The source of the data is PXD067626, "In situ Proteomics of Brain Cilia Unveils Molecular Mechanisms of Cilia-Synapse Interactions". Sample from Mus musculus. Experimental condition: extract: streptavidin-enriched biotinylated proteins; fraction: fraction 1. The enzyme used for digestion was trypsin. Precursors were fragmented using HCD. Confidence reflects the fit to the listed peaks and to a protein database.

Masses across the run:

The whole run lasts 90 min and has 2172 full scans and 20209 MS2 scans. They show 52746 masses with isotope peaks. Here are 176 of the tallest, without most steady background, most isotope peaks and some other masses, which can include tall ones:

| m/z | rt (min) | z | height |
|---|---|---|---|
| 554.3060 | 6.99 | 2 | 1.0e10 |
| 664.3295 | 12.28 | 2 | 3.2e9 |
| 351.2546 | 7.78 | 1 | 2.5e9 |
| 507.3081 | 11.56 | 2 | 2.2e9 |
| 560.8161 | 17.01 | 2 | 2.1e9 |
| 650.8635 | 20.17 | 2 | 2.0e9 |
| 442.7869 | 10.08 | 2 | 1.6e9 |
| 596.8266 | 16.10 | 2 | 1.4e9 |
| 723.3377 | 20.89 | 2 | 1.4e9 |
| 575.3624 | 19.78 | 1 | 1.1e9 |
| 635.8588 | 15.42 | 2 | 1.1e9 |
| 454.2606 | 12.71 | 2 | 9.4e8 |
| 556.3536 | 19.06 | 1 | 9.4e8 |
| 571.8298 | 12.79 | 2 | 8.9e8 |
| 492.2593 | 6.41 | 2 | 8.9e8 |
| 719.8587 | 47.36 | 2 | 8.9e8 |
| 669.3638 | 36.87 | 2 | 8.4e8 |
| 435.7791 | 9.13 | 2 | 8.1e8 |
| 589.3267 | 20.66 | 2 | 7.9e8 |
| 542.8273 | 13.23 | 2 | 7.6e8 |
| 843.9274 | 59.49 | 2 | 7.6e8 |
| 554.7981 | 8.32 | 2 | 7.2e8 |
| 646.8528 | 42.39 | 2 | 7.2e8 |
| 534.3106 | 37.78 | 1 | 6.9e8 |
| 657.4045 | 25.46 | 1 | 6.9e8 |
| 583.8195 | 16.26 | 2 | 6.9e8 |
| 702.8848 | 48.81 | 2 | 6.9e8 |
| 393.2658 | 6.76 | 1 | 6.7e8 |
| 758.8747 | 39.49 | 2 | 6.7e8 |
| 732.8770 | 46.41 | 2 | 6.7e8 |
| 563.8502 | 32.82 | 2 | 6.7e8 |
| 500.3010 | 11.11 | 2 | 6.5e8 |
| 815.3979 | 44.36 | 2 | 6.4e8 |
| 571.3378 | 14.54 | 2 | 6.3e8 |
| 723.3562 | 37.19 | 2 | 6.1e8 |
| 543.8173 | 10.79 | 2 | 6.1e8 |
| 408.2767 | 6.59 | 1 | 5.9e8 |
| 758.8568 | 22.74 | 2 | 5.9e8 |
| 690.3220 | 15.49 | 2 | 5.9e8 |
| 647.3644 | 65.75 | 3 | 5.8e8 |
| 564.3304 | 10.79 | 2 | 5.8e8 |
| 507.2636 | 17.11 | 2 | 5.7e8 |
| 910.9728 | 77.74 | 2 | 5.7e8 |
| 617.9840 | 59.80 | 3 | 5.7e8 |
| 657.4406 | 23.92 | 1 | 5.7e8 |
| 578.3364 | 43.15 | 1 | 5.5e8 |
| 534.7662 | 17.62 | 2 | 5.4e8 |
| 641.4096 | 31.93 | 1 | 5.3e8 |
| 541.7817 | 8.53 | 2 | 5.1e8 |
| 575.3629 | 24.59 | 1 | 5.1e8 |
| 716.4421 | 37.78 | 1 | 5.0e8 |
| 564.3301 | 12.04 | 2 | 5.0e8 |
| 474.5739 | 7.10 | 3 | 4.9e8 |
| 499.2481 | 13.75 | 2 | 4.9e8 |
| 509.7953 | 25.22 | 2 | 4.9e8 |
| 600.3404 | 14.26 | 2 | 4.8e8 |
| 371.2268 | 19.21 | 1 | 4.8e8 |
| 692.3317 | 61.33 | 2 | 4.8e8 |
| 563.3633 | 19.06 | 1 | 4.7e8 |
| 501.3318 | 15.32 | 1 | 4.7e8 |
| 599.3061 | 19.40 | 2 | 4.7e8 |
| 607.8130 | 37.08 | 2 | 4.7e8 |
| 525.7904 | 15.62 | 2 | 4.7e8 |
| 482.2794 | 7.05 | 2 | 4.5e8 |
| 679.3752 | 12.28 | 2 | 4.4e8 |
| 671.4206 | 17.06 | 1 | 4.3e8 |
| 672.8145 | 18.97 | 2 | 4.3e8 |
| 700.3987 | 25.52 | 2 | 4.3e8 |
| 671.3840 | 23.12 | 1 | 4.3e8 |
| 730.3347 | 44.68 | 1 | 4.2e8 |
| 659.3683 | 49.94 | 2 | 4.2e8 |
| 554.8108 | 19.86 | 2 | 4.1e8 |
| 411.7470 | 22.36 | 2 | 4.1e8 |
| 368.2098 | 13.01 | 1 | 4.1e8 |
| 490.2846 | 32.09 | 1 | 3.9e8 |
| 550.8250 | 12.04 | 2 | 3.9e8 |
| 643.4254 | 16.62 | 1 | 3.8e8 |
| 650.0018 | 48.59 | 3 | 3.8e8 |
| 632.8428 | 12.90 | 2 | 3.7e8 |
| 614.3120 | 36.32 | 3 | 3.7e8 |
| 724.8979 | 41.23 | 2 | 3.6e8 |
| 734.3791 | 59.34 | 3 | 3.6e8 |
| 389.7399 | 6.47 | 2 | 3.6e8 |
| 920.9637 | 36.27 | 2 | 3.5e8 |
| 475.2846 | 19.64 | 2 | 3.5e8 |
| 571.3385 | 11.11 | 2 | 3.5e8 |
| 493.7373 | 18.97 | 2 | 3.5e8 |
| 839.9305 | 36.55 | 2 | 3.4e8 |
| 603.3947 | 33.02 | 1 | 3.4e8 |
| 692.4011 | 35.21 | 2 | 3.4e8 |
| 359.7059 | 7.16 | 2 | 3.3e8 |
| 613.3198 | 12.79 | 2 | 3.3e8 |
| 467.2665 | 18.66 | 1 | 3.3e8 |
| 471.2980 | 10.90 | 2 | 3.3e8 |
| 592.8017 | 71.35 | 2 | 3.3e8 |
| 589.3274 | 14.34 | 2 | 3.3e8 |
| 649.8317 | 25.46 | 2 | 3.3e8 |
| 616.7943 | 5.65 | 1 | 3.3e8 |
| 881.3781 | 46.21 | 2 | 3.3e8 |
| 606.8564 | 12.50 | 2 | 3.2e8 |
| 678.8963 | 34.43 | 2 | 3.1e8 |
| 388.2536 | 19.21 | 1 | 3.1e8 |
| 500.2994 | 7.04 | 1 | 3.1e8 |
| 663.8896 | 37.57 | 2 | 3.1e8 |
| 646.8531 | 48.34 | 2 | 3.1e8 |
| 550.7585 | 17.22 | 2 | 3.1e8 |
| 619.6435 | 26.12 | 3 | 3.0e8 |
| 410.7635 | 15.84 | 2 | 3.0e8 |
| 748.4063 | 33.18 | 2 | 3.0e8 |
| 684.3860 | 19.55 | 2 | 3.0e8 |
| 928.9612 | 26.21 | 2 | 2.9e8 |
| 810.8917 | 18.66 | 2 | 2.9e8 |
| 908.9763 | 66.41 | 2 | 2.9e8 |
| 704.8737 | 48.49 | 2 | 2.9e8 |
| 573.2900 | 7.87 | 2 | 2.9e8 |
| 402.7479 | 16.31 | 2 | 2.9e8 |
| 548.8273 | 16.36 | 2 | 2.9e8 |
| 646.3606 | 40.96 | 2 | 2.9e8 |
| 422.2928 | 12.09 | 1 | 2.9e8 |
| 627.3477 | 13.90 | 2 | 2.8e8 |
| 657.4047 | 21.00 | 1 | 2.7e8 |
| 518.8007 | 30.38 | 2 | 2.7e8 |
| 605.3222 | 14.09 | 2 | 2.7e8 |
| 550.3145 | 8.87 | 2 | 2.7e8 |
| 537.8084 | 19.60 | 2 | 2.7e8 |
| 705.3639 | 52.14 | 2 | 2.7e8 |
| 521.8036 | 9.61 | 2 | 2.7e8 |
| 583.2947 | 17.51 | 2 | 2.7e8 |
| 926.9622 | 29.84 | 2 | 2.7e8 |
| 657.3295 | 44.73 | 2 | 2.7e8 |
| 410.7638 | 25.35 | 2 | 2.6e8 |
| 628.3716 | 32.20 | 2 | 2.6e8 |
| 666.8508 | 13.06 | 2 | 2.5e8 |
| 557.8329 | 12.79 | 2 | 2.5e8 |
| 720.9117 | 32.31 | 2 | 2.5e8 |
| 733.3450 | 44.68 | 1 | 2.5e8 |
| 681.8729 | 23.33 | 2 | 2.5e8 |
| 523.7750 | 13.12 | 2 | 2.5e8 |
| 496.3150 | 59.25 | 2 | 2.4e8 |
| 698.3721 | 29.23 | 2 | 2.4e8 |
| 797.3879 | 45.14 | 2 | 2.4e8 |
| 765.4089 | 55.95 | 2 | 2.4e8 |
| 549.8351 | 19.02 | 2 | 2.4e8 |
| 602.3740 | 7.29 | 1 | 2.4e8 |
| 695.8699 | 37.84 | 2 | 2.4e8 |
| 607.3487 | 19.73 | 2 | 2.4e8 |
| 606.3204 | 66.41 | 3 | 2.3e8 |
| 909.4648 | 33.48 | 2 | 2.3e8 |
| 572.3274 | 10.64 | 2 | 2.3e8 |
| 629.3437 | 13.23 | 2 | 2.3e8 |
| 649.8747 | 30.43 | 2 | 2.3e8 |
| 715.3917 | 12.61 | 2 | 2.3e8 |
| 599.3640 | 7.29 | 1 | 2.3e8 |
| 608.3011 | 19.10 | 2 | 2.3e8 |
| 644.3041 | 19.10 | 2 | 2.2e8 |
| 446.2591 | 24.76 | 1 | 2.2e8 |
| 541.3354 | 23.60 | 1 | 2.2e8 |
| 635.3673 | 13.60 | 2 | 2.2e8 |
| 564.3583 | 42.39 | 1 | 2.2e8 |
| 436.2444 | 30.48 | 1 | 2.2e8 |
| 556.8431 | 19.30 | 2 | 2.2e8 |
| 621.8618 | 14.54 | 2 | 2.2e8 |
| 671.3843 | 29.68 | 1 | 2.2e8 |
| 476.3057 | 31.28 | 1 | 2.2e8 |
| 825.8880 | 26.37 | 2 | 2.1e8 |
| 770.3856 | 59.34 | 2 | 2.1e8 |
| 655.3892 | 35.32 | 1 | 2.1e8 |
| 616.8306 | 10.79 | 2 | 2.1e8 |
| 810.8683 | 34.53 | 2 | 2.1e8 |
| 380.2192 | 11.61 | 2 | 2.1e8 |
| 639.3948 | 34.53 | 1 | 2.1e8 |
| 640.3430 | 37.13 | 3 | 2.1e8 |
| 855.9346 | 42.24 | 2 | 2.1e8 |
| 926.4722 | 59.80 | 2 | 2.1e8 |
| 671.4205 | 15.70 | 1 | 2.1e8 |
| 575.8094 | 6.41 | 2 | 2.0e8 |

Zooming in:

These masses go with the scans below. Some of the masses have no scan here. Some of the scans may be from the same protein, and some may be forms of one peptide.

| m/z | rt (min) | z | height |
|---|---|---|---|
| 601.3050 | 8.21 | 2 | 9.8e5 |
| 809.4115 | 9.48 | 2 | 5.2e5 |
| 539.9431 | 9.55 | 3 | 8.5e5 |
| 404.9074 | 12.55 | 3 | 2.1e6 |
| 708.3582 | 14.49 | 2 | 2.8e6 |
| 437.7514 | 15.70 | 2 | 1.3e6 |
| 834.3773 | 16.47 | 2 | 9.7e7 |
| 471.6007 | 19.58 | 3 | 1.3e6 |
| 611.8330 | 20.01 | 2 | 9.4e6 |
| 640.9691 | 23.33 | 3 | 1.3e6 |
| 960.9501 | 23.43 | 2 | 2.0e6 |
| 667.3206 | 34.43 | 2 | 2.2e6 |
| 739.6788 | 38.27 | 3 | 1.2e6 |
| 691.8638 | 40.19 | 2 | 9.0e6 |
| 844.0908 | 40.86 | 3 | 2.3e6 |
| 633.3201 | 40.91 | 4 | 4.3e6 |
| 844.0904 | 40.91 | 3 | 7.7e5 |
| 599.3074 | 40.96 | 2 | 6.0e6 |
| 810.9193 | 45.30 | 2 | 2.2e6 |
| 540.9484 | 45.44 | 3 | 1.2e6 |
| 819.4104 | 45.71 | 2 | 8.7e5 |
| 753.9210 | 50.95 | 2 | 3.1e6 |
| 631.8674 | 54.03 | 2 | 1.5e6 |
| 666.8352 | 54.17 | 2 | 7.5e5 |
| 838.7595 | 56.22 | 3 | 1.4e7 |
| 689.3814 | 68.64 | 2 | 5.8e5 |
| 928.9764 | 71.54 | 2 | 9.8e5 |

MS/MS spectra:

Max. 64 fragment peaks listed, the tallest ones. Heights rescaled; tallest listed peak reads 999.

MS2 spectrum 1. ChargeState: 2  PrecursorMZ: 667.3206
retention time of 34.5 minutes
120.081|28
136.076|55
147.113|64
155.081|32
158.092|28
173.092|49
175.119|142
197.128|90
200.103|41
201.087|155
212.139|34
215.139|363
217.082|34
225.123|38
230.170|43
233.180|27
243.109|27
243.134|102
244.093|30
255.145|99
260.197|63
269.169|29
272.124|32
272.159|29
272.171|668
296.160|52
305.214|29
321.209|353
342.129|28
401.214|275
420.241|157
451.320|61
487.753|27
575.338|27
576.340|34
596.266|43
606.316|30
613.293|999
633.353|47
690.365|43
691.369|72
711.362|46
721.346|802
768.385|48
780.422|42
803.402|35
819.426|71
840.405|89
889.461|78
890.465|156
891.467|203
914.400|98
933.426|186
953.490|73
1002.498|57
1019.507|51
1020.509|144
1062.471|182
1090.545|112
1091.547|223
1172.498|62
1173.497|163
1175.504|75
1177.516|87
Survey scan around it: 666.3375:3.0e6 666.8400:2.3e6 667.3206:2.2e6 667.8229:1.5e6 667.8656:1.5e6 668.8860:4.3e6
Putative peptide: [+304.2071]-DWDPDEPR
Confidence: 0.99
Protein: unspecific monooxygenase (Cyp2j9, Q9CRQ9)
Fragment annotation: 158.09 -> y1-NH3; 175.12 -> y1; 255.15 -> y2-NH3; 272.17 -> y2; 305.21 -> cleaved tag; 342.13 -> internal PDE; 401.21 -> y3; 420.24 -> b1; 596.27 -> y5-NH3; 606.32 -> b2; 613.29 -> y5; 721.35 -> b3; 914.40 -> y7; 933.43 -> b5; 1062.47 -> b6

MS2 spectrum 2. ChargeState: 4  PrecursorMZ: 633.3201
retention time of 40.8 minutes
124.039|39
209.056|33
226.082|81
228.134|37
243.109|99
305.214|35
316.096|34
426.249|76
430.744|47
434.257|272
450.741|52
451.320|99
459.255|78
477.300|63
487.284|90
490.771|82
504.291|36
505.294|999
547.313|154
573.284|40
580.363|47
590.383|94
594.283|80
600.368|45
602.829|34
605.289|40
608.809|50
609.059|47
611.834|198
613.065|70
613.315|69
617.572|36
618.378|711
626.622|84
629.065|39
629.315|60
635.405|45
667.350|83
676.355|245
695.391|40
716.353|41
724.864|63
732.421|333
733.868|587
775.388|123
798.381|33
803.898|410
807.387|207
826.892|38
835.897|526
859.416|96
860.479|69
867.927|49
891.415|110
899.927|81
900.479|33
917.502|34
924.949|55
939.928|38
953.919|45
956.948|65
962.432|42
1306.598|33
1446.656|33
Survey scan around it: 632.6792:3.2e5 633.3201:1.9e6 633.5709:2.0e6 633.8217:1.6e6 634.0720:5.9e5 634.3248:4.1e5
Putative peptide: [+304.2071]-EAINQGM[+15.9949]DEELERDEK[+304.2071]
Confidence: 0.99
Protein: Pyruvate dehydrogenase E1 component subunit beta, mitochondrial (Pdhb, Q9D051)
Fragment annotation: 228.13 -> internal IN; 243.11 -> internal NQ; 305.21 -> cleaved tag; 426.25 -> y4++; 434.26 -> b1; 451.32 -> y1; 477.30 -> a2; 487.28 -> b2-H2O; 490.77 -> y5++; 505.29 -> b2; 547.31 -> y6++; 580.36 -> y2; 590.38 -> a3; 600.37 -> b3-H2O; 602.83 -> y7-H2O++; 611.83 -> y7++; 618.38 -> b3; 629.07 -> parent-NH3++++; 629.32 -> parent-NH3++++ isotope; 667.35 -> y8-H2O++; 676.36 -> y8++; 695.39 -> y3; 724.86 -> y9-H2O++; 732.42 -> b4; 733.87 -> y9++; 775.39 -> y10-CH4SO++; 798.38 -> y10-H2O++; 803.90 -> y11-CH4SO++; 807.39 -> y10++; 826.89 -> y11-H2O++; 835.90 -> y11++; 860.48 -> b5; 867.93 -> y12-CH4SO++; 891.42 -> y12-NH3++; 899.93 -> y12++; 900.48 -> b6-NH3; 917.50 -> b6; 924.95 -> y13-CH4SO++; 956.95 -> y13++

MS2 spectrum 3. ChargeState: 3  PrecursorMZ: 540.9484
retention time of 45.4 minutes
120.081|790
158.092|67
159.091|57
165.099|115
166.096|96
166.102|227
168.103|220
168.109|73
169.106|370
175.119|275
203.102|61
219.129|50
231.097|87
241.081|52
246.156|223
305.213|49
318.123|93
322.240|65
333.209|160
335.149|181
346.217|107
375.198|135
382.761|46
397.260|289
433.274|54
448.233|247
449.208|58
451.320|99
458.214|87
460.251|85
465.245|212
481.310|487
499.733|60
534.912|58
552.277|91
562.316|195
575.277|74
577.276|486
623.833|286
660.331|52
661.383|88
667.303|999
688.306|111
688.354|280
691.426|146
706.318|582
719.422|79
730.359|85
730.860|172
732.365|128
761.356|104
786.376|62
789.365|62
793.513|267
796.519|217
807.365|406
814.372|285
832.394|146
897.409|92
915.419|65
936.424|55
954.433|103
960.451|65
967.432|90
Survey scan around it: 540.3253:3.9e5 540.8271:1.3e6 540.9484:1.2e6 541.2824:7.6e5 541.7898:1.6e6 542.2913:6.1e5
Putative peptide: [+304.2071]-QEVQAWDGEVR
Confidence: 0.90
Protein: Ubiquitin carboxyl-terminal hydrolase 5 (Usp5, P56399)
Fragment annotation: 158.09 -> y1-NH3; 159.09 -> imm(W); 175.12 -> y1; 305.21 -> cleaved tag; 433.27 -> b1; 460.25 -> y4; 562.32 -> b2; 575.28 -> y5; 661.38 -> b3; 761.36 -> y6; 832.39 -> y7; 960.45 -> y8

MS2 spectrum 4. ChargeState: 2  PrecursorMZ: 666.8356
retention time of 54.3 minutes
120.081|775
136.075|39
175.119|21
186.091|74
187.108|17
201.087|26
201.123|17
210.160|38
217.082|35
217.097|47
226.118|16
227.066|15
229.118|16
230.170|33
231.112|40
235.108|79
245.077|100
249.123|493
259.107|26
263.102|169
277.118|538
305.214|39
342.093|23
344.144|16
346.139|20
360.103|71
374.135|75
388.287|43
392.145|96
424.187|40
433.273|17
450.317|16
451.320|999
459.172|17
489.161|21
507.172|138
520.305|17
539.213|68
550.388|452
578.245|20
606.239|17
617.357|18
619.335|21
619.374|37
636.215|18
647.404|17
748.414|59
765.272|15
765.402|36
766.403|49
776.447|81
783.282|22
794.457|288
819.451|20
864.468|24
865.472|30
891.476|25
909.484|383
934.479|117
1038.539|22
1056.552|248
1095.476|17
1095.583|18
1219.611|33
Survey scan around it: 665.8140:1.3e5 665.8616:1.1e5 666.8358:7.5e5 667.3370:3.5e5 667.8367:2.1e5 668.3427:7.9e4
Putative peptide: FEFDEDVK[+304.2071]
Confidence: 0.98
Protein: Ubiquitin carboxyl-terminal hydrolase 5 (Usp5, P56399)
Fragment annotation: 120.08 -> imm(F); 217.08 -> internal DE-CO; 227.07 -> internal DE-H2O; 235.11 -> internal FD-CO; 245.08 -> internal DE; 249.12 -> a2; 259.11 -> b2-H2O; 263.10 -> internal FD; 277.12 -> b2; 305.21 -> cleaved tag; 342.09 -> internal DED-H2O; 344.14 -> internal EDV; 360.10 -> internal DED; 374.14 -> internal EFD-H2O; 392.15 -> internal EFD; 424.19 -> b3; 451.32 -> y1; 459.17 -> internal DEDV; 507.17 -> internal FDED; 539.21 -> b4; 550.39 -> y2; 647.40 -> y3-H2O; 765.27 -> b6-H2O; 776.45 -> y4-H2O; 783.28 -> b6; 794.46 -> y4; 891.48 -> y5-H2O; 909.48 -> y5; 1038.54 -> y6-H2O; 1056.55 -> y6

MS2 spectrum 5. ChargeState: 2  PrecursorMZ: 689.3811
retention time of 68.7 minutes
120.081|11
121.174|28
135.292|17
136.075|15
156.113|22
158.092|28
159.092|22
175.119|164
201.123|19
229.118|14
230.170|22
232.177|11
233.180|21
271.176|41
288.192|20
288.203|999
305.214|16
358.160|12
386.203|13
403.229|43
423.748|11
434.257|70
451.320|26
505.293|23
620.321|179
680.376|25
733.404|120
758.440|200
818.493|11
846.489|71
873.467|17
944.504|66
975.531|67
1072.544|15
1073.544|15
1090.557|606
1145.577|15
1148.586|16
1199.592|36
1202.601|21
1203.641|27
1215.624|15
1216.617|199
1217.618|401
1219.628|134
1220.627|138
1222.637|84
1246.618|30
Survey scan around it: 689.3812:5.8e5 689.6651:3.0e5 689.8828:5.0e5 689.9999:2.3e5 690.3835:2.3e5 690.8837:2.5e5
Putative peptide: [+304.2071]-EADLLEDIR
Confidence: 0.99
Protein: F-BAR and double SH3 domains protein 1 (Fchsd1, Q6PFY1)
Fragment annotation: 158.09 -> y1-NH3; 175.12 -> y1; 201.12 -> internal DL-CO; 229.12 -> internal DL; 271.18 -> y2-NH3; 288.20 -> y2; 305.21 -> cleaved tag; 358.16 -> internal LED; 386.20 -> y3-NH3; 403.23 -> y3; 434.26 -> b1; 505.29 -> b2; 620.32 -> b3; 680.38 -> parent-H2O++; 733.40 -> b4; 758.44 -> y6; 818.49 -> a5; 846.49 -> b5; 873.47 -> y7; 944.50 -> y8; 975.53 -> b6; 1072.54 -> b7-H2O; 1073.54 -> b7-H2O isotope; 1090.56 -> b7; 1203.64 -> b8

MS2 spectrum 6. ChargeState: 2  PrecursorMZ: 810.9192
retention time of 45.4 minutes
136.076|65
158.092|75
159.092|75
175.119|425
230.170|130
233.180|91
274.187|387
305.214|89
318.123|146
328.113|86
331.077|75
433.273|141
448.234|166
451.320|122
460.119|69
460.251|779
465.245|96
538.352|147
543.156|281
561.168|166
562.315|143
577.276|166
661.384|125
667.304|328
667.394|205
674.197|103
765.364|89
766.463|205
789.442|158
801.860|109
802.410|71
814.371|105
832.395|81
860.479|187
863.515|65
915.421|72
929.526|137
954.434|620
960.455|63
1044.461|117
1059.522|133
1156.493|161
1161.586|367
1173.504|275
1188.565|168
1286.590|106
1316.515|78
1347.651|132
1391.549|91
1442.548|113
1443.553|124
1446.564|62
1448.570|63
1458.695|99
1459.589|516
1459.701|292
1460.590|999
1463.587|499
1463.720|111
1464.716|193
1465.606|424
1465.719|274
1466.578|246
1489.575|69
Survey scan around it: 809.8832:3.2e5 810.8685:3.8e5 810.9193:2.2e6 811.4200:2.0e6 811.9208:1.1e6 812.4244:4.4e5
Same neutral mass as scan 3, in a different charge state and at about the same time. The peaks in common include scan 3's b1, b2, b3, y1, y4, y7 and y8.
Putative peptide: [+304.2071]-QEVQAWDGEVR
Confidence: 0.99
Protein: Ubiquitin carboxyl-terminal hydrolase 5 (Usp5, P56399)
Fragment annotation: 158.09 -> y1-NH3; 159.09 -> imm(W); 175.12 -> y1; 274.19 -> y2; 305.21 -> cleaved tag; 433.27 -> b1; 460.25 -> y4; 562.32 -> b2; 661.38 -> b3; 789.44 -> b4; 802.41 -> parent-NH3++; 832.40 -> y7; 860.48 -> b5; 960.46 -> y8; 1059.52 -> y9; 1161.59 -> b7; 1188.57 -> y10; 1347.65 -> b9
Likely co-fragmented peptide: [+304.2071]-C[+57.0215]SDFTEEIC[+57.0215]R/2 at m/z 810.87, with 448.23 -> y3; 577.28 -> y4; 667.30 -> b3; 814.37 -> b4; 915.42 -> b5; 954.43 -> y7; 1044.46 -> b6; 1156.49 -> y9; 1173.50 -> b7; 1286.59 -> b8

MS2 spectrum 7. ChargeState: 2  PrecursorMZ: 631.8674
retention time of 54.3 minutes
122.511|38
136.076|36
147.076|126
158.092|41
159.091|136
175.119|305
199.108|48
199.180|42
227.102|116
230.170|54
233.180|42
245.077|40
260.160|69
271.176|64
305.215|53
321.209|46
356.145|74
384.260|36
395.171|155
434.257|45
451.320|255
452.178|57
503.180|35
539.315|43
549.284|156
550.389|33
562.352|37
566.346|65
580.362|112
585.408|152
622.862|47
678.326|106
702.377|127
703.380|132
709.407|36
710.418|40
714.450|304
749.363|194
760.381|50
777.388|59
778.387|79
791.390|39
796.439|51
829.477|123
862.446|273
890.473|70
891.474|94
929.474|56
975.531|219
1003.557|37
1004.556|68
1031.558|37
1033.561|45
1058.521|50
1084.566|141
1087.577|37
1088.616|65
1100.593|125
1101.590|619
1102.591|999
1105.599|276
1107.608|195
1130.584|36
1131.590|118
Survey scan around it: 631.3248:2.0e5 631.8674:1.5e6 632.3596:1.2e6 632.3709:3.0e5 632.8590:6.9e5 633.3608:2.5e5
Putative peptide: [+304.2071]-EDEALLIR
Confidence: 0.99
Protein: Unconventional myosin-Vb (Myo5b, P21271)
Fragment annotation: 158.09 -> y1-NH3; 175.12 -> y1; 271.18 -> y2-NH3; 305.22 -> cleaved tag; 384.26 -> y3-NH3; 434.26 -> b1; 549.28 -> b2; 585.41 -> y5; 622.86 -> parent-H2O++; 678.33 -> b3; 714.45 -> y6; 749.36 -> b4; 829.48 -> y7; 862.45 -> b5; 975.53 -> b6; 1088.62 -> b7

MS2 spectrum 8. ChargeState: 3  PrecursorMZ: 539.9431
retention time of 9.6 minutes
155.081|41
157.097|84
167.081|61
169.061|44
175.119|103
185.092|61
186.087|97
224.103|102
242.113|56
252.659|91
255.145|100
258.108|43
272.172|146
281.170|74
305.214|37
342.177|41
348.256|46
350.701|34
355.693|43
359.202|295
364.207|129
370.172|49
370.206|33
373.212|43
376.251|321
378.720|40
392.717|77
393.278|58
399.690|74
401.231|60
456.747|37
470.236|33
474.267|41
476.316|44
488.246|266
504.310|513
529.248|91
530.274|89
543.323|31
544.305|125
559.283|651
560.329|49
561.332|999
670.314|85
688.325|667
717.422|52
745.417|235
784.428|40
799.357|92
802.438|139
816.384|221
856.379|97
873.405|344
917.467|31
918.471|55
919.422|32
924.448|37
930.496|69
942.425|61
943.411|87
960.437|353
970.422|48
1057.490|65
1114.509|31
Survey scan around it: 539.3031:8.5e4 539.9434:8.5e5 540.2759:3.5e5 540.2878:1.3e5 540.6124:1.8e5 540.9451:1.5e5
Putative peptide: [+304.2071]-AQGPSGQEAESPR
Confidence: 0.99
Protein: Protein bassoon (Bsn, O88737)
Fragment annotation: 155.08 -> internal GP; 157.10 -> internal PS-CO; 167.08 -> internal PS-H2O; 175.12 -> y1; 185.09 -> internal PS; 186.09 -> internal QG; 224.10 -> internal GPS-H2O; 242.11 -> internal GPS; 255.15 -> y2-NH3; 258.11 -> internal QE; 272.17 -> y2; 305.21 -> cleaved tag; 342.18 -> y3-NH3; 348.26 -> a1; 359.20 -> y3; 370.17 -> internal QGPS; 376.25 -> b1; 399.69 -> y7-H2O++; 470.24 -> y4-H2O; 476.32 -> a2; 488.25 -> y4; 504.31 -> b2; 529.25 -> y10++; 543.32 -> b3-H2O; 544.31 -> b3-NH3; 559.28 -> y5; 561.33 -> b3; 670.31 -> y6-H2O; 688.33 -> y6; 717.42 -> a5; 745.42 -> b5; 784.43 -> b6-H2O; 799.36 -> y7-NH3; 802.44 -> b6; 816.38 -> y7; 856.38 -> y8-NH3; 873.41 -> y8; 930.50 -> b7; 942.43 -> y9-H2O; 943.41 -> y9-NH3; 960.44 -> y9; 1057.49 -> y10; 1114.51 -> y11

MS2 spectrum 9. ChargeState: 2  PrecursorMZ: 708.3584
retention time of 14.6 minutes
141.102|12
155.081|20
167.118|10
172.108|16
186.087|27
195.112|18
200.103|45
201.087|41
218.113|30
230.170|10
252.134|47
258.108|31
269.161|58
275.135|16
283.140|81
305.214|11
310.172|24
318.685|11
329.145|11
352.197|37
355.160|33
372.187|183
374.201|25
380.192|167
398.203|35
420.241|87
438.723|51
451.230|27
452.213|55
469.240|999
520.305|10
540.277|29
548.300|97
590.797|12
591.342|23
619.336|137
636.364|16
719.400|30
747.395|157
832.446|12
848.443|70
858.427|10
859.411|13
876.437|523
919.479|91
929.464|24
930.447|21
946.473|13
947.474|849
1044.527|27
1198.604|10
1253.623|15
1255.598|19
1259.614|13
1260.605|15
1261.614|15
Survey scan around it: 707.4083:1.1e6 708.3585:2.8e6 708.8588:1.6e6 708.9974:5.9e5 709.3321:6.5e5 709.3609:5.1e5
Putative peptide: [+304.2071]-DQAQEAPPGQA
Confidence: 0.99
Protein: Dipeptidyl peptidase 3 (Dpp3, Q99KK7) (or a close relative)
Fragment annotation: 155.08 -> internal PG; 167.12 -> internal PP-CO; 186.09 -> internal GQ; 195.11 -> internal PP; 200.10 -> y2-H2O; 201.09 -> y2-NH3; 218.11 -> y2; 252.13 -> internal PPG; 258.11 -> y3-NH3; 275.14 -> y3; 283.14 -> internal PGQ; 305.21 -> cleaved tag; 329.15 -> internal AQE; 355.16 -> y4-NH3; 372.19 -> y4; 380.19 -> internal PPGQ; 420.24 -> b1; 452.21 -> y5-NH3; 469.24 -> y5; 520.31 -> a2; 540.28 -> y6; 548.30 -> b2; 591.34 -> a3; 619.34 -> b3; 719.40 -> a4; 747.40 -> b4; 848.44 -> a5; 858.43 -> b5-H2O; 859.41 -> b5-NH3; 876.44 -> b5; 919.48 -> a6; 929.46 -> b6-H2O; 930.45 -> b6-NH3; 947.47 -> b6; 1044.53 -> b7; 1198.60 -> b9

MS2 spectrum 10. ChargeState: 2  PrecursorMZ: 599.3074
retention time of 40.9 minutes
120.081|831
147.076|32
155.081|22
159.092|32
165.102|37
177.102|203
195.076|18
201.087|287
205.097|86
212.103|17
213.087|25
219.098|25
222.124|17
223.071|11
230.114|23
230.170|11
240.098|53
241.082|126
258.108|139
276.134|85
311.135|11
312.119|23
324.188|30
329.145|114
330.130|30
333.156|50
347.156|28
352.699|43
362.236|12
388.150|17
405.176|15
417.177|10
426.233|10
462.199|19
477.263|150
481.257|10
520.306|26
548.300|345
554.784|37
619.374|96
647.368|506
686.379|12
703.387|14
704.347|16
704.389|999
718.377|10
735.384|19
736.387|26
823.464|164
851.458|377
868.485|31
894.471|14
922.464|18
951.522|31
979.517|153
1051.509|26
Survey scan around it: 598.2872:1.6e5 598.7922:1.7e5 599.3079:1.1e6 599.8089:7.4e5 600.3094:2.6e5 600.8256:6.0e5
Putative peptide: [+304.2071]-GDAVGFQEA
Confidence: 0.99
Protein: Protein bassoon (Bsn, O88737)
Fragment annotation: 120.08 -> imm(F); 177.10 -> internal GF-CO; 201.09 -> y2-H2O; 205.10 -> internal GF; 219.10 -> y2; 230.11 -> internal QE-CO; 240.10 -> internal QE-H2O; 258.11 -> internal QE; 276.13 -> internal FQ; 329.15 -> y3-H2O; 330.13 -> y3-NH3; 333.16 -> internal GFQ; 347.16 -> y3; 362.24 -> b1; 405.18 -> internal FQE; 462.20 -> internal GFQE; 477.26 -> b2; 520.31 -> a3; 548.30 -> b3; 619.37 -> a4; 647.37 -> b4; 686.38 -> b5-H2O; 704.39 -> b5; 823.46 -> a6; 851.46 -> b6; 951.52 -> a7; 979.52 -> b7

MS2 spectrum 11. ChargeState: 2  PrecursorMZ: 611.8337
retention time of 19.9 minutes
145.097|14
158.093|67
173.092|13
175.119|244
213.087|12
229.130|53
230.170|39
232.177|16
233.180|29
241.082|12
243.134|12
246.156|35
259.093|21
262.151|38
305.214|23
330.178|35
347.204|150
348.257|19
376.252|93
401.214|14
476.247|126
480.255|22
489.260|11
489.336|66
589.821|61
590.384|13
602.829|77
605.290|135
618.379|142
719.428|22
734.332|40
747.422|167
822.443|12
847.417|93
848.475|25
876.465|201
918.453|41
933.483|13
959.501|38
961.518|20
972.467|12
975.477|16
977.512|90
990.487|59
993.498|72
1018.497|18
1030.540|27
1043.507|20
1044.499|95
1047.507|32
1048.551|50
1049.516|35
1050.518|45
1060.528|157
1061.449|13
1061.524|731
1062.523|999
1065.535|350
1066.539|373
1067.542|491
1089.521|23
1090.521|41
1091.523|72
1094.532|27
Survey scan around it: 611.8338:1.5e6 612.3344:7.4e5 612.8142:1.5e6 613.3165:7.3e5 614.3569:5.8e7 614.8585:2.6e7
Putative peptide: [+304.2071]-ALEEETAR
Confidence: 0.99
Protein: Membrane-associated phosphatidylinositol transfer protein 1 (Pitpnm1, O35954)
Fragment annotation: 158.09 -> y1-NH3; 175.12 -> y1; 229.13 -> y2-NH3; 246.16 -> y2; 305.21 -> cleaved tag; 330.18 -> y3-NH3; 347.20 -> y3; 348.26 -> a1; 376.25 -> b1; 476.25 -> y4; 489.34 -> b2; 590.38 -> a3; 602.83 -> parent-H2O++; 605.29 -> y5; 618.38 -> b3; 719.43 -> a4; 734.33 -> y6; 747.42 -> b4; 847.42 -> y7; 848.48 -> a5; 876.47 -> b5; 959.50 -> b6-H2O; 977.51 -> b6; 1030.54 -> b7-H2O; 1048.55 -> b7

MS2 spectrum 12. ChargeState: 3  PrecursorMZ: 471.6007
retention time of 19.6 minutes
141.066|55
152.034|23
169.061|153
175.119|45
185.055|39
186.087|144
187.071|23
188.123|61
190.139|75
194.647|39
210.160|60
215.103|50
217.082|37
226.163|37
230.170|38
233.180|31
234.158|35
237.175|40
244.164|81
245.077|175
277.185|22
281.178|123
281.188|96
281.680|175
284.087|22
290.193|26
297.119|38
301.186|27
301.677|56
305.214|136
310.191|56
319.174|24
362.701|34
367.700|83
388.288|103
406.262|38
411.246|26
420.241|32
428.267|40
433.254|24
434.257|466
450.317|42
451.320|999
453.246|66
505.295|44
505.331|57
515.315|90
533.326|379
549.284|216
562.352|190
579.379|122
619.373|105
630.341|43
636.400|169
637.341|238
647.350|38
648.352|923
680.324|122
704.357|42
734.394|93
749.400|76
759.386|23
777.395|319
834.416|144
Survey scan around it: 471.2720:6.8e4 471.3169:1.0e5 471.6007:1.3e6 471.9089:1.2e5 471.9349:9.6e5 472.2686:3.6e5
Putative peptide: [+304.2071]-EVDEGQK[+304.2071]
Confidence: 0.99
Protein: 480-kDa ankyrinG (Ank3, W6PPR4)
Fragment annotation: 169.06 -> internal EG-H2O; 186.09 -> internal GQ; 187.07 -> internal EG; 215.10 -> internal VD; 217.08 -> internal DE-CO; 226.16 -> y1++; 245.08 -> internal DE; 281.68 -> y2-NH3++; 290.19 -> y2++; 305.21 -> cleaved tag; 310.19 -> y3-NH3++; 406.26 -> a1; 434.26 -> b1; 451.32 -> y1; 505.33 -> a2; 515.32 -> b2-H2O; 533.33 -> b2; 562.35 -> y2-NH3; 579.38 -> y2; 619.37 -> y3-NH3; 630.34 -> b3-H2O; 636.40 -> y3; 648.35 -> b3; 749.40 -> a4; 759.39 -> b4-H2O; 777.40 -> b4; 834.42 -> b5

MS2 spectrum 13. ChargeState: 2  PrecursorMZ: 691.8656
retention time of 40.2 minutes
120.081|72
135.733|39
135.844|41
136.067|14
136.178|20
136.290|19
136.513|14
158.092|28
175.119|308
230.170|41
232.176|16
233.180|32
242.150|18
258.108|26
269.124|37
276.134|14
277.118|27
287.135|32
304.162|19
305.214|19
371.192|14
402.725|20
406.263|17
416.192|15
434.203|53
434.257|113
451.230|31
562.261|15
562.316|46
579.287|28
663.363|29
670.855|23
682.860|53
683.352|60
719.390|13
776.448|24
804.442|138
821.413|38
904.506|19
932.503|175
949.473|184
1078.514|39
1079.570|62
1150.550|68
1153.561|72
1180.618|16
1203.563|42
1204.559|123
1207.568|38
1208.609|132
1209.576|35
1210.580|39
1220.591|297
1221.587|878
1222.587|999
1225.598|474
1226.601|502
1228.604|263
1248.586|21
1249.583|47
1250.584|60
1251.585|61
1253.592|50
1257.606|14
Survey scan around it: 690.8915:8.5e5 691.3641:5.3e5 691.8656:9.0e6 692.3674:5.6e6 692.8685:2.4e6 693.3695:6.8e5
Putative peptide: [+304.2071]-EQELQFER
Confidence: 0.99
Protein: Catenin delta-2 (Ctnnd2, O35927)
Fragment annotation: 120.08 -> imm(F); 158.09 -> y1-NH3; 175.12 -> y1; 287.14 -> y2-NH3; 304.16 -> y2; 305.21 -> cleaved tag; 371.19 -> internal QEL; 406.26 -> a1; 434.20 -> y3-NH3; 434.26 -> b1; 451.23 -> y3; 562.26 -> y4-NH3; 562.32 -> b2; 579.29 -> y4; 663.36 -> a3; 682.86 -> parent-H2O++; 683.35 -> parent-NH3++; 776.45 -> a4; 804.44 -> b4; 821.41 -> y6; 904.51 -> a5; 932.50 -> b5; 949.47 -> y7; 1079.57 -> b6; 1180.62 -> a7; 1208.61 -> b7

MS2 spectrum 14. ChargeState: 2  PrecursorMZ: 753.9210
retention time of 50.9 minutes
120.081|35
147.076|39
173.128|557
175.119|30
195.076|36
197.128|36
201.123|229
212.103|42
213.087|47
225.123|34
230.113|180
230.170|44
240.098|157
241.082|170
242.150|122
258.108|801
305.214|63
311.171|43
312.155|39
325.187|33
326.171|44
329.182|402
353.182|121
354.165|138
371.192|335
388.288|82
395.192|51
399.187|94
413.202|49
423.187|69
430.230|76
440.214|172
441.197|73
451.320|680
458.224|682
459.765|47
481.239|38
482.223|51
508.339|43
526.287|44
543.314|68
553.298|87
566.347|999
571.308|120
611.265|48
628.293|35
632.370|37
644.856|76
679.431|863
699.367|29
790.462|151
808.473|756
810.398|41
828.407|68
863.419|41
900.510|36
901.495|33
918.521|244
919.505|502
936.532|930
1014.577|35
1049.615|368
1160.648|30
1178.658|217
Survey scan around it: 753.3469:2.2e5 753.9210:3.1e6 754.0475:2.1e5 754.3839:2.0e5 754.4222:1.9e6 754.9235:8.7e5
Putative peptide: SIQEIQELDK[+304.2071]
Confidence: 0.99
Protein: Rho GDP-dissociation inhibitor 1 (Arhgdia, Q99PT1)
Fragment annotation: 173.13 -> a2; 201.12 -> b2; 230.11 -> internal QE-CO; 240.10 -> internal QE-H2O; 242.15 -> internal IQ; 258.11 -> internal QE; 305.21 -> cleaved tag; 311.17 -> b3-H2O; 312.16 -> b3-NH3; 329.18 -> b3; 353.18 -> internal IQE-H2O; 371.19 -> internal IQE; 430.23 -> a4; 440.21 -> b4-H2O; 441.20 -> b4-NH3; 451.32 -> y1; 458.22 -> b4; 459.77 -> y5-H2O++; 543.31 -> a5; 553.30 -> b5-H2O; 566.35 -> y2; 571.31 -> b5; 644.86 -> y8-H2O++; 679.43 -> y3; 699.37 -> b6; 790.46 -> y4-H2O; 808.47 -> y4; 810.40 -> b7-H2O; 828.41 -> b7; 918.52 -> y5-H2O; 919.51 -> y5-NH3; 936.53 -> y5; 1049.62 -> y6; 1160.65 -> y7-H2O; 1178.66 -> y7

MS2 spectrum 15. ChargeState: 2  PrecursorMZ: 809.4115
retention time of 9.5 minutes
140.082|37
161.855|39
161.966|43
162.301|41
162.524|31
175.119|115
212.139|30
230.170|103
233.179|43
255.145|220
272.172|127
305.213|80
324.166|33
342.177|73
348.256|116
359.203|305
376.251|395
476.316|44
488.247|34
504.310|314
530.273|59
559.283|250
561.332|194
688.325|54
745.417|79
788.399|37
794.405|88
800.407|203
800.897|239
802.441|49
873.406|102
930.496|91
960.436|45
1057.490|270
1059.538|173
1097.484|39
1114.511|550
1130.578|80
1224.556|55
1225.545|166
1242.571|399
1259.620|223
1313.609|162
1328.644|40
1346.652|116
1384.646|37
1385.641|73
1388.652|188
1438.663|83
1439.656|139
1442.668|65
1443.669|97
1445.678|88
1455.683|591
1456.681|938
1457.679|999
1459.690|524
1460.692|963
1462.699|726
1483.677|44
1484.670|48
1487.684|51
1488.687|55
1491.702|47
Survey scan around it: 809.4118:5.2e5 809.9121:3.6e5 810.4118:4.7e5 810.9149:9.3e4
The same neutral mass as scan 8, in a different charge state and at about the same time. Recurring here: that scan's y3, y4, y5, y6, y8, y9, y10 and y11.
Putative peptide: [+304.2071]-AQGPSGQEAESPR
Confidence: 0.99
Protein: Protein bassoon (Bsn, O88737)
Fragment annotation: 175.12 -> y1; 255.15 -> y2-NH3; 272.17 -> y2; 305.21 -> cleaved tag; 342.18 -> y3-NH3; 348.26 -> a1; 359.20 -> y3; 376.25 -> b1; 476.32 -> a2; 488.25 -> y4; 504.31 -> b2; 559.28 -> y5; 561.33 -> b3; 688.33 -> y6; 745.42 -> b5; 800.41 -> parent-H2O++; 800.90 -> parent-NH3++; 802.44 -> b6; 873.41 -> y8; 930.50 -> b7; 960.44 -> y9; 1057.49 -> y10; 1059.54 -> b8; 1097.48 -> y11-NH3; 1114.51 -> y11; 1130.58 -> b9; 1224.56 -> y12-H2O; 1225.55 -> y12-NH3; 1242.57 -> y12; 1259.62 -> b10; 1328.64 -> b11-H2O; 1346.65 -> b11

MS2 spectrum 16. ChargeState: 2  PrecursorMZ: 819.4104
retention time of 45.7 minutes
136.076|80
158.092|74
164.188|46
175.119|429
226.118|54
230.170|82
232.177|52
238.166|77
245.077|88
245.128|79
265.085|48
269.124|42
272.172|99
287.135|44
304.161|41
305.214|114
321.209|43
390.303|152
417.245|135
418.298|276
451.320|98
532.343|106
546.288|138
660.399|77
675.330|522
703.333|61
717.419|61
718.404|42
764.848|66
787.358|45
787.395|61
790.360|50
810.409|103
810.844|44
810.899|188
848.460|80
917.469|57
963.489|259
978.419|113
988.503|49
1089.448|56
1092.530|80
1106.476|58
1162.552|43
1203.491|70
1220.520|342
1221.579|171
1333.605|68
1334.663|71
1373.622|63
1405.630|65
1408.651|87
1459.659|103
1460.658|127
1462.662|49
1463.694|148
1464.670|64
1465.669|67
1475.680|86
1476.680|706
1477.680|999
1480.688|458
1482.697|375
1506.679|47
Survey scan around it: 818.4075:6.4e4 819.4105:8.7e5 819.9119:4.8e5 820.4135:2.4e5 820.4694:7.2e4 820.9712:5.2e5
Putative peptide: [+304.2071]-INQGMDEELER
Confidence: 0.99
Protein: Pyruvate dehydrogenase E1 component subunit beta, mitochondrial (Pdhb, Q9D051)
Fragment annotation: 158.09 -> y1-NH3; 175.12 -> y1; 245.08 -> internal DE; 287.14 -> y2-NH3; 304.16 -> y2; 305.21 -> cleaved tag; 390.30 -> a1; 417.25 -> y3; 418.30 -> b1; 532.34 -> b2; 546.29 -> y4; 660.40 -> b3; 675.33 -> y5; 717.42 -> b4; 790.36 -> y6; 810.41 -> parent-H2O++; 810.90 -> parent-NH3++; 848.46 -> b5; 963.49 -> b6; 978.42 -> y8; 1089.45 -> y9-NH3; 1092.53 -> b7; 1106.48 -> y9; 1203.49 -> y10-NH3; 1220.52 -> y10; 1221.58 -> b8; 1334.66 -> b9; 1463.69 -> b10

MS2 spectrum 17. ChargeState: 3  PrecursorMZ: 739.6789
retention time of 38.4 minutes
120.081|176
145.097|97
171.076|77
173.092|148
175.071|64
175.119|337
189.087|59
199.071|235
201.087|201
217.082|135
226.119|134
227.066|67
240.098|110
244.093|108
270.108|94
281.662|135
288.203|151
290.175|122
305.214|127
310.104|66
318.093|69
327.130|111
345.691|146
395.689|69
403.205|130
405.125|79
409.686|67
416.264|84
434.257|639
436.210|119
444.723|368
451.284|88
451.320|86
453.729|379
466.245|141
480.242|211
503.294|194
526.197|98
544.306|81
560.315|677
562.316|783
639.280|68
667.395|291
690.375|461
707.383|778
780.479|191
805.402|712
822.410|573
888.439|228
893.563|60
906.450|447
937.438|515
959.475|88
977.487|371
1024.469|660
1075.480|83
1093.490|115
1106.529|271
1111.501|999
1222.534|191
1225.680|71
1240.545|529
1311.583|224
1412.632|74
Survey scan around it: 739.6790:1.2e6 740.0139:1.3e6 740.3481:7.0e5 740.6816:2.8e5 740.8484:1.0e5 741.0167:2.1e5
Putative peptide: [+304.2071]-EQQDTAESSDDFGSQLR
Confidence: 0.99
Protein: Protein bassoon (Bsn, O88737)
Fragment annotation: 120.08 -> imm(F); 145.10 -> internal TA-CO; 173.09 -> internal TA; 175.07 -> internal SS; 175.12 -> y1; 189.09 -> internal DT-CO; 199.07 -> internal DT-H2O; 201.09 -> internal AE; 217.08 -> internal DT; 244.09 -> internal QD; 288.20 -> y2; 305.21 -> cleaved tag; 318.09 -> internal SDD; 405.13 -> internal SSDD; 416.26 -> y3; 434.26 -> b1; 503.29 -> y4; 544.31 -> b2-H2O; 560.32 -> y5; 562.32 -> b2; 690.38 -> b3; 707.38 -> y6; 805.40 -> b4; 822.41 -> y7; 888.44 -> b5-H2O; 906.45 -> b5; 937.44 -> y8; 959.48 -> b6-H2O; 977.49 -> b6; 1024.47 -> y9; 1093.49 -> y10-H2O; 1106.53 -> b7; 1111.50 -> y10; 1222.53 -> y11-H2O; 1240.55 -> y11; 1311.58 -> y12; 1412.63 -> y13

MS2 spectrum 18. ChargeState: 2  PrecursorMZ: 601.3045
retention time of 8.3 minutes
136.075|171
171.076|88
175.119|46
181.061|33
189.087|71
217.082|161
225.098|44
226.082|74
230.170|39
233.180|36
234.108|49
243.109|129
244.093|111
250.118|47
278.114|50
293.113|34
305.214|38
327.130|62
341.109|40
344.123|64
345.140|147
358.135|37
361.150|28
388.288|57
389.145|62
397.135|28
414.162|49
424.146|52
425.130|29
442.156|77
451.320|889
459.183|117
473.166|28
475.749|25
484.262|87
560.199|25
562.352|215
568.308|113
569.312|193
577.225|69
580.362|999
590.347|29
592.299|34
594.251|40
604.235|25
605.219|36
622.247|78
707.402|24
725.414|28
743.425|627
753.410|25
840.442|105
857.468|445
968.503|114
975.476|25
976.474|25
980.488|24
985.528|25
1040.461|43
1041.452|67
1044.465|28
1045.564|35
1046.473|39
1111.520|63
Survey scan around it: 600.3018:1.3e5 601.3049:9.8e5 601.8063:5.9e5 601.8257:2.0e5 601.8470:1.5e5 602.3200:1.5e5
Putative peptide: TDQNYEK[+304.2071]
Confidence: 0.98
Protein: Leucine--tRNA ligase, cytoplasmic (Lars1, Q8BMJ2)
Fragment annotation: 136.08 -> imm(Y); 189.09 -> a2; 217.08 -> b2; 243.11 -> internal QN; 244.09 -> internal DQ; 250.12 -> internal NY-CO; 278.11 -> internal NY; 293.11 -> internal YE; 305.21 -> cleaved tag; 327.13 -> b3-H2O; 345.14 -> b3; 358.14 -> internal DQN; 442.16 -> b4-NH3; 451.32 -> y1; 459.18 -> b4; 484.26 -> y5-H2O++; 562.35 -> y2-H2O; 580.36 -> y2; 592.30 -> parent-H2O++; 594.25 -> a5; 604.24 -> b5-H2O; 605.22 -> b5-NH3; 622.25 -> b5; 725.41 -> y3-H2O; 743.43 -> y3; 840.44 -> y4-NH3; 857.47 -> y4; 968.50 -> y5-NH3; 985.53 -> y5

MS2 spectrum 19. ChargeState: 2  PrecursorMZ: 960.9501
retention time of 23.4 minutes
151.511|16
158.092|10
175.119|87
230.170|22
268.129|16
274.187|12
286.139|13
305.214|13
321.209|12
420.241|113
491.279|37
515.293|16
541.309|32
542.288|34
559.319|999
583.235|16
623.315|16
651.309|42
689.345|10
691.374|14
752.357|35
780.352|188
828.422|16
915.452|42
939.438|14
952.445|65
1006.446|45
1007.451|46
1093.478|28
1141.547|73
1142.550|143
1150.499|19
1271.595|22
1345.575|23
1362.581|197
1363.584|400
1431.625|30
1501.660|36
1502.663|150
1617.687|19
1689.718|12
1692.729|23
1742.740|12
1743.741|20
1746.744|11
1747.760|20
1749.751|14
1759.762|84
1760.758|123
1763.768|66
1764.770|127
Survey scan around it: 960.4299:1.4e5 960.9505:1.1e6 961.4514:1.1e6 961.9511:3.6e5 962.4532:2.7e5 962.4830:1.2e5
Putative peptide: [+304.2071]-DAC[+57.0215]EPESGPDPSTVR
Confidence: 0.99
Protein: Protein bassoon (Bsn, O88737)
Fragment annotation: 158.09 -> y1-NH3; 175.12 -> y1; 268.13 -> internal PST-H2O; 274.19 -> y2; 286.14 -> internal PST; 305.21 -> cleaved tag; 420.24 -> b1; 491.28 -> b2; 541.31 -> y5-H2O; 542.29 -> y5-NH3; 559.32 -> y5; 583.24 -> internal PESGPD; 623.32 -> a3; 651.31 -> b3; 752.36 -> a4; 780.35 -> b4; 828.42 -> y8; 915.45 -> y9; 952.45 -> parent-NH3++; 1006.45 -> b6; 1007.45 -> b6 isotope; 1093.48 -> b7; 1141.55 -> y11; 1150.50 -> b8; 1362.58 -> b10; 1501.66 -> y14

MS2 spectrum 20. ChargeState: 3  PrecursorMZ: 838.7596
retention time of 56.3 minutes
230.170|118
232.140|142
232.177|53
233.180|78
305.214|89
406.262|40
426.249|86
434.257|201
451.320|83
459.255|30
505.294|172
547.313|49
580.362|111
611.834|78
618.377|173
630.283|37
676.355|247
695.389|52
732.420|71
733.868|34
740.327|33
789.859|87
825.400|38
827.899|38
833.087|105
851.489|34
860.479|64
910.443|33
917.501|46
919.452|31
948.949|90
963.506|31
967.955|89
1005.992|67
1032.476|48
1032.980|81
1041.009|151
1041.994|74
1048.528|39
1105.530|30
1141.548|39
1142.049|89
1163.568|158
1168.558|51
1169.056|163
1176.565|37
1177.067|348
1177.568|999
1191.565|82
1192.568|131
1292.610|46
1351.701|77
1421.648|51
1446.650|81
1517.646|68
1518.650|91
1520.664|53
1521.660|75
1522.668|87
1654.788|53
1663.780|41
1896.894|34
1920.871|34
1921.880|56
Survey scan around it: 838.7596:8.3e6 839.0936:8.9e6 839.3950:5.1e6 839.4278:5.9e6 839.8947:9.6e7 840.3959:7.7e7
Against scan 2, the neutral mass is about 15.99 Da lighter. The peaks in common include that scan's y1, y2, y3, y4++, y6++, y7++, y8++ and y9++. Moved by the same mass, divided by the ion's charge: that scan's y11++ to 827.90, y13++ to 948.95.
Putative peptide: [+304.2071]-EAINQGMDEELERDEK[+304.2071]
Confidence: 0.99
Protein: Pyruvate dehydrogenase E1 component subunit beta, mitochondrial (Pdhb, Q9D051)
Fragment annotation: 305.21 -> cleaved tag; 406.26 -> a1; 426.25 -> y4++; 434.26 -> b1; 451.32 -> y1; 505.29 -> b2; 547.31 -> y6++; 580.36 -> y2; 611.83 -> y7++; 618.38 -> b3; 676.36 -> y8++; 695.39 -> y3; 732.42 -> b4; 733.87 -> y9++; 827.90 -> y11++; 833.09 -> parent-NH3+++; 851.49 -> y4; 860.48 -> b5; 910.44 -> b13++; 917.50 -> b6; 948.95 -> y13++; 963.51 -> y5-NH3; 967.96 -> b14++; 1032.48 -> b15++; 1032.98 -> b15++ isotope; 1041.01 -> y15++; 1163.57 -> b8; 1292.61 -> b9; 1351.70 -> y8; 1421.65 -> b10; 1654.79 -> y11; 1663.78 -> b12; 1896.89 -> y13

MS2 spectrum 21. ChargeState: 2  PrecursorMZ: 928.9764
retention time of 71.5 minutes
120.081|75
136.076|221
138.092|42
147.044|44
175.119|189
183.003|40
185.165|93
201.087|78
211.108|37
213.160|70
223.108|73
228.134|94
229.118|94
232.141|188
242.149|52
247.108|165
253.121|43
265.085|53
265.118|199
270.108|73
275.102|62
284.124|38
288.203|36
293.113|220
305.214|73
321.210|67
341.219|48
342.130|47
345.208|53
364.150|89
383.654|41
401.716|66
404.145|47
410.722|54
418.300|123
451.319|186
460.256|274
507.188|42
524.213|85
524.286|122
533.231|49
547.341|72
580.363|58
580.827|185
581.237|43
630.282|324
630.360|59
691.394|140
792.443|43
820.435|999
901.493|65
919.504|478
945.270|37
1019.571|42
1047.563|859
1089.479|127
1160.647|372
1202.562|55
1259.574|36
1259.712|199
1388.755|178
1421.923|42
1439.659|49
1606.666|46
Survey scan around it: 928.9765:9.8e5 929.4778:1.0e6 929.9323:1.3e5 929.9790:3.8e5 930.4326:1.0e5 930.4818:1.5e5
Putative peptide: [+304.2071]-LEGSEVQLVEYEAS
Confidence: 0.99
Protein: Dipeptidyl peptidase 3 (Dpp3, Q99KK7)
Fragment annotation: 136.08 -> imm(Y); 185.17 -> internal LV-CO; 201.09 -> internal EA; 211.11 -> internal EV-H2O; 213.16 -> internal LV; 228.13 -> internal VQ; 229.12 -> internal EV; 242.15 -> internal QL; 265.12 -> internal EY-CO; 275.10 -> internal EY-H2O; 293.11 -> internal EY; 305.21 -> cleaved tag; 341.22 -> internal VQL; 364.15 -> internal YEA; 418.30 -> b1; 547.34 -> b2; 691.39 -> b4; 792.44 -> a5; 820.44 -> b5; 901.49 -> b6-H2O; 919.50 -> b6; 1019.57 -> a7; 1047.56 -> b7; 1160.65 -> b8; 1259.71 -> b9; 1388.76 -> b10; 1439.66 -> y13

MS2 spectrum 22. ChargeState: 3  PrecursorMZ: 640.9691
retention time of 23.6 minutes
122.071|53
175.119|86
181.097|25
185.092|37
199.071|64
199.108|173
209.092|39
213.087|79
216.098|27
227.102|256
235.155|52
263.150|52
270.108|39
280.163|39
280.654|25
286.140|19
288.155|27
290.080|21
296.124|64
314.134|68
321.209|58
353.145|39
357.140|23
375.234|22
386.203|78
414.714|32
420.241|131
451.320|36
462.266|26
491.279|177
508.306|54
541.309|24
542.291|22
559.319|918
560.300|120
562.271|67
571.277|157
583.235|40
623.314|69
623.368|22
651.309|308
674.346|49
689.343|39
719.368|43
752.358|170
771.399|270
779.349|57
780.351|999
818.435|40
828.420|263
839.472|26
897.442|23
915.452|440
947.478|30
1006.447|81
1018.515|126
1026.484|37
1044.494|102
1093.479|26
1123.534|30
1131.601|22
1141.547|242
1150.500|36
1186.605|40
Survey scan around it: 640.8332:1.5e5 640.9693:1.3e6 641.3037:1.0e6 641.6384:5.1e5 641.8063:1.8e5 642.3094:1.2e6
Same neutral mass as scan 19, in a different charge state and at about the same time. Recurring here: that scan's b6, b7, b8, y1, y5, y8, y9 and y11.
Putative peptide: [+304.2071]-DAC[+57.0215]EPESGPDPSTVR
Confidence: 0.99
Protein: Protein bassoon (Bsn, O88737)
Fragment annotation: 175.12 -> y1; 185.09 -> internal PS; 199.11 -> internal EP-CO; 209.09 -> internal EP-H2O; 213.09 -> internal PD; 227.10 -> internal EP; 270.11 -> internal GPD; 280.16 -> y5++; 286.14 -> internal PST; 288.16 -> internal STV; 290.08 -> internal C[+57.0215]E; 296.12 -> internal PES-H2O; 314.13 -> internal PES; 357.14 -> internal SGPD; 375.23 -> y3; 386.20 -> y7++; 414.71 -> y8++; 420.24 -> b1; 462.27 -> y4; 491.28 -> b2; 541.31 -> y5-H2O; 542.29 -> y5-NH3; 559.32 -> y5; 562.27 -> y11-H2O++; 571.28 -> y11++; 583.24 -> internal PESGPD; 623.31 -> a3; 651.31 -> b3; 674.35 -> y6; 752.36 -> a4; 771.40 -> y7; 780.35 -> b4; 828.42 -> y8; 897.44 -> y9-H2O; 915.45 -> y9; 1006.45 -> b6; 1026.48 -> y10-H2O; 1044.49 -> y10; 1093.48 -> b7; 1123.53 -> y11-H2O; 1141.55 -> y11; 1150.50 -> b8

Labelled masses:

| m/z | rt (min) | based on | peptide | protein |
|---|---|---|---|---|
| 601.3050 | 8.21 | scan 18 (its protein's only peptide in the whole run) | TDQNYEK[+304.2071] | Lars1 (rests on one peptide) |
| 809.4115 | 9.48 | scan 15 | [+304.2071]-AQGPSGQEAESPR | Bsn |
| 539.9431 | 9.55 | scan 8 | [+304.2071]-AQGPSGQEAESPR | Bsn |
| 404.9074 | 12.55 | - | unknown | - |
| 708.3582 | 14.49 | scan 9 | [+304.2071]-DQAQEAPPGQA | Dpp3 (or a close relative) |
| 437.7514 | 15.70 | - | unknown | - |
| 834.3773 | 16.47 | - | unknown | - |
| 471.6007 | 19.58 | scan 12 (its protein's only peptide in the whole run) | [+304.2071]-EVDEGQK[+304.2071] | Ank3 (rests on one peptide) |
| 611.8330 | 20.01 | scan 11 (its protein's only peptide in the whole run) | [+304.2071]-ALEEETAR | Pitpnm1 (rests on one peptide) |
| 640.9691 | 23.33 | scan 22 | [+304.2071]-DAC[+57.0215]EPESGPDPSTVR | Bsn |
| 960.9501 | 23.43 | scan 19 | [+304.2071]-DAC[+57.0215]EPESGPDPSTVR | Bsn |
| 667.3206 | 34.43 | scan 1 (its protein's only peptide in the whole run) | [+304.2071]-DWDPDEPR | Cyp2j9 (rests on one peptide) |
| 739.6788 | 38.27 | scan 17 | [+304.2071]-EQQDTAESSDDFGSQLR | Bsn |
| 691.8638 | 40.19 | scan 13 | [+304.2071]-EQELQFER | Ctnnd2 |
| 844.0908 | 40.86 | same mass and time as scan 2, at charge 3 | [+304.2071]-EAINQGM[+15.9949]DEELERDEK[+304.2071] | Pdhb |
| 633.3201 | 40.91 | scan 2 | [+304.2071]-EAINQGM[+15.9949]DEELERDEK[+304.2071] | Pdhb |
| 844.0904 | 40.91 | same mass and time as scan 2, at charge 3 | [+304.2071]-EAINQGM[+15.9949]DEELERDEK[+304.2071] | Pdhb |
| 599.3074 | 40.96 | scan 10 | [+304.2071]-GDAVGFQEA | Bsn |
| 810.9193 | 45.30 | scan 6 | [+304.2071]-QEVQAWDGEVR | Usp5 |
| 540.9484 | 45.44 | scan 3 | [+304.2071]-QEVQAWDGEVR | Usp5 |
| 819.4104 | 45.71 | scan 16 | [+304.2071]-INQGMDEELER | Pdhb |
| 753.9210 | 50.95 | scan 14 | SIQEIQELDK[+304.2071] | Arhgdia |
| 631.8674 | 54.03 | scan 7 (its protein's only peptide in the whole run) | [+304.2071]-EDEALLIR | Myo5b (rests on one peptide) |
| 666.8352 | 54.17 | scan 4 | FEFDEDVK[+304.2071] | Usp5 |
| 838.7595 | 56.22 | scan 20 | [+304.2071]-EAINQGMDEELERDEK[+304.2071] | Pdhb |
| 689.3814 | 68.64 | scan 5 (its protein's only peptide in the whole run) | [+304.2071]-EADLLEDIR | Fchsd1 (rests on one peptide) |
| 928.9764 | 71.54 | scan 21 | [+304.2071]-LEGSEVQLVEYEAS | Dpp3 |

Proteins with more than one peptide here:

- Scans 2, 16 and 20: 2 peptides of Pyruvate dehydrogenase E1 component subunit beta, mitochondrial (Pdhb, Q9D051). These scans cover residues 37-52 of its 359 residues.
- Scans 3, 4 and 6: 2 peptides of Ubiquitin carboxyl-terminal hydrolase 5 (Usp5, P56399). These scans cover residues 114-121 and 164-174 of its 858 residues.
- Scans 8, 10, 15, 17, 19 and 22: 4 peptides of Protein bassoon (Bsn, O88737). These scans cover residues 111-123, 810-826, 2082-2090 and 2572-2586 of its 3942 residues.
- Scans 9 and 21: 2 peptides of Dipeptidyl peptidase 3 (Dpp3, Q99KK7). These scans cover residues 679-692 and 728-738 of its 738 residues. 1 of the peptides could also come from a close relative.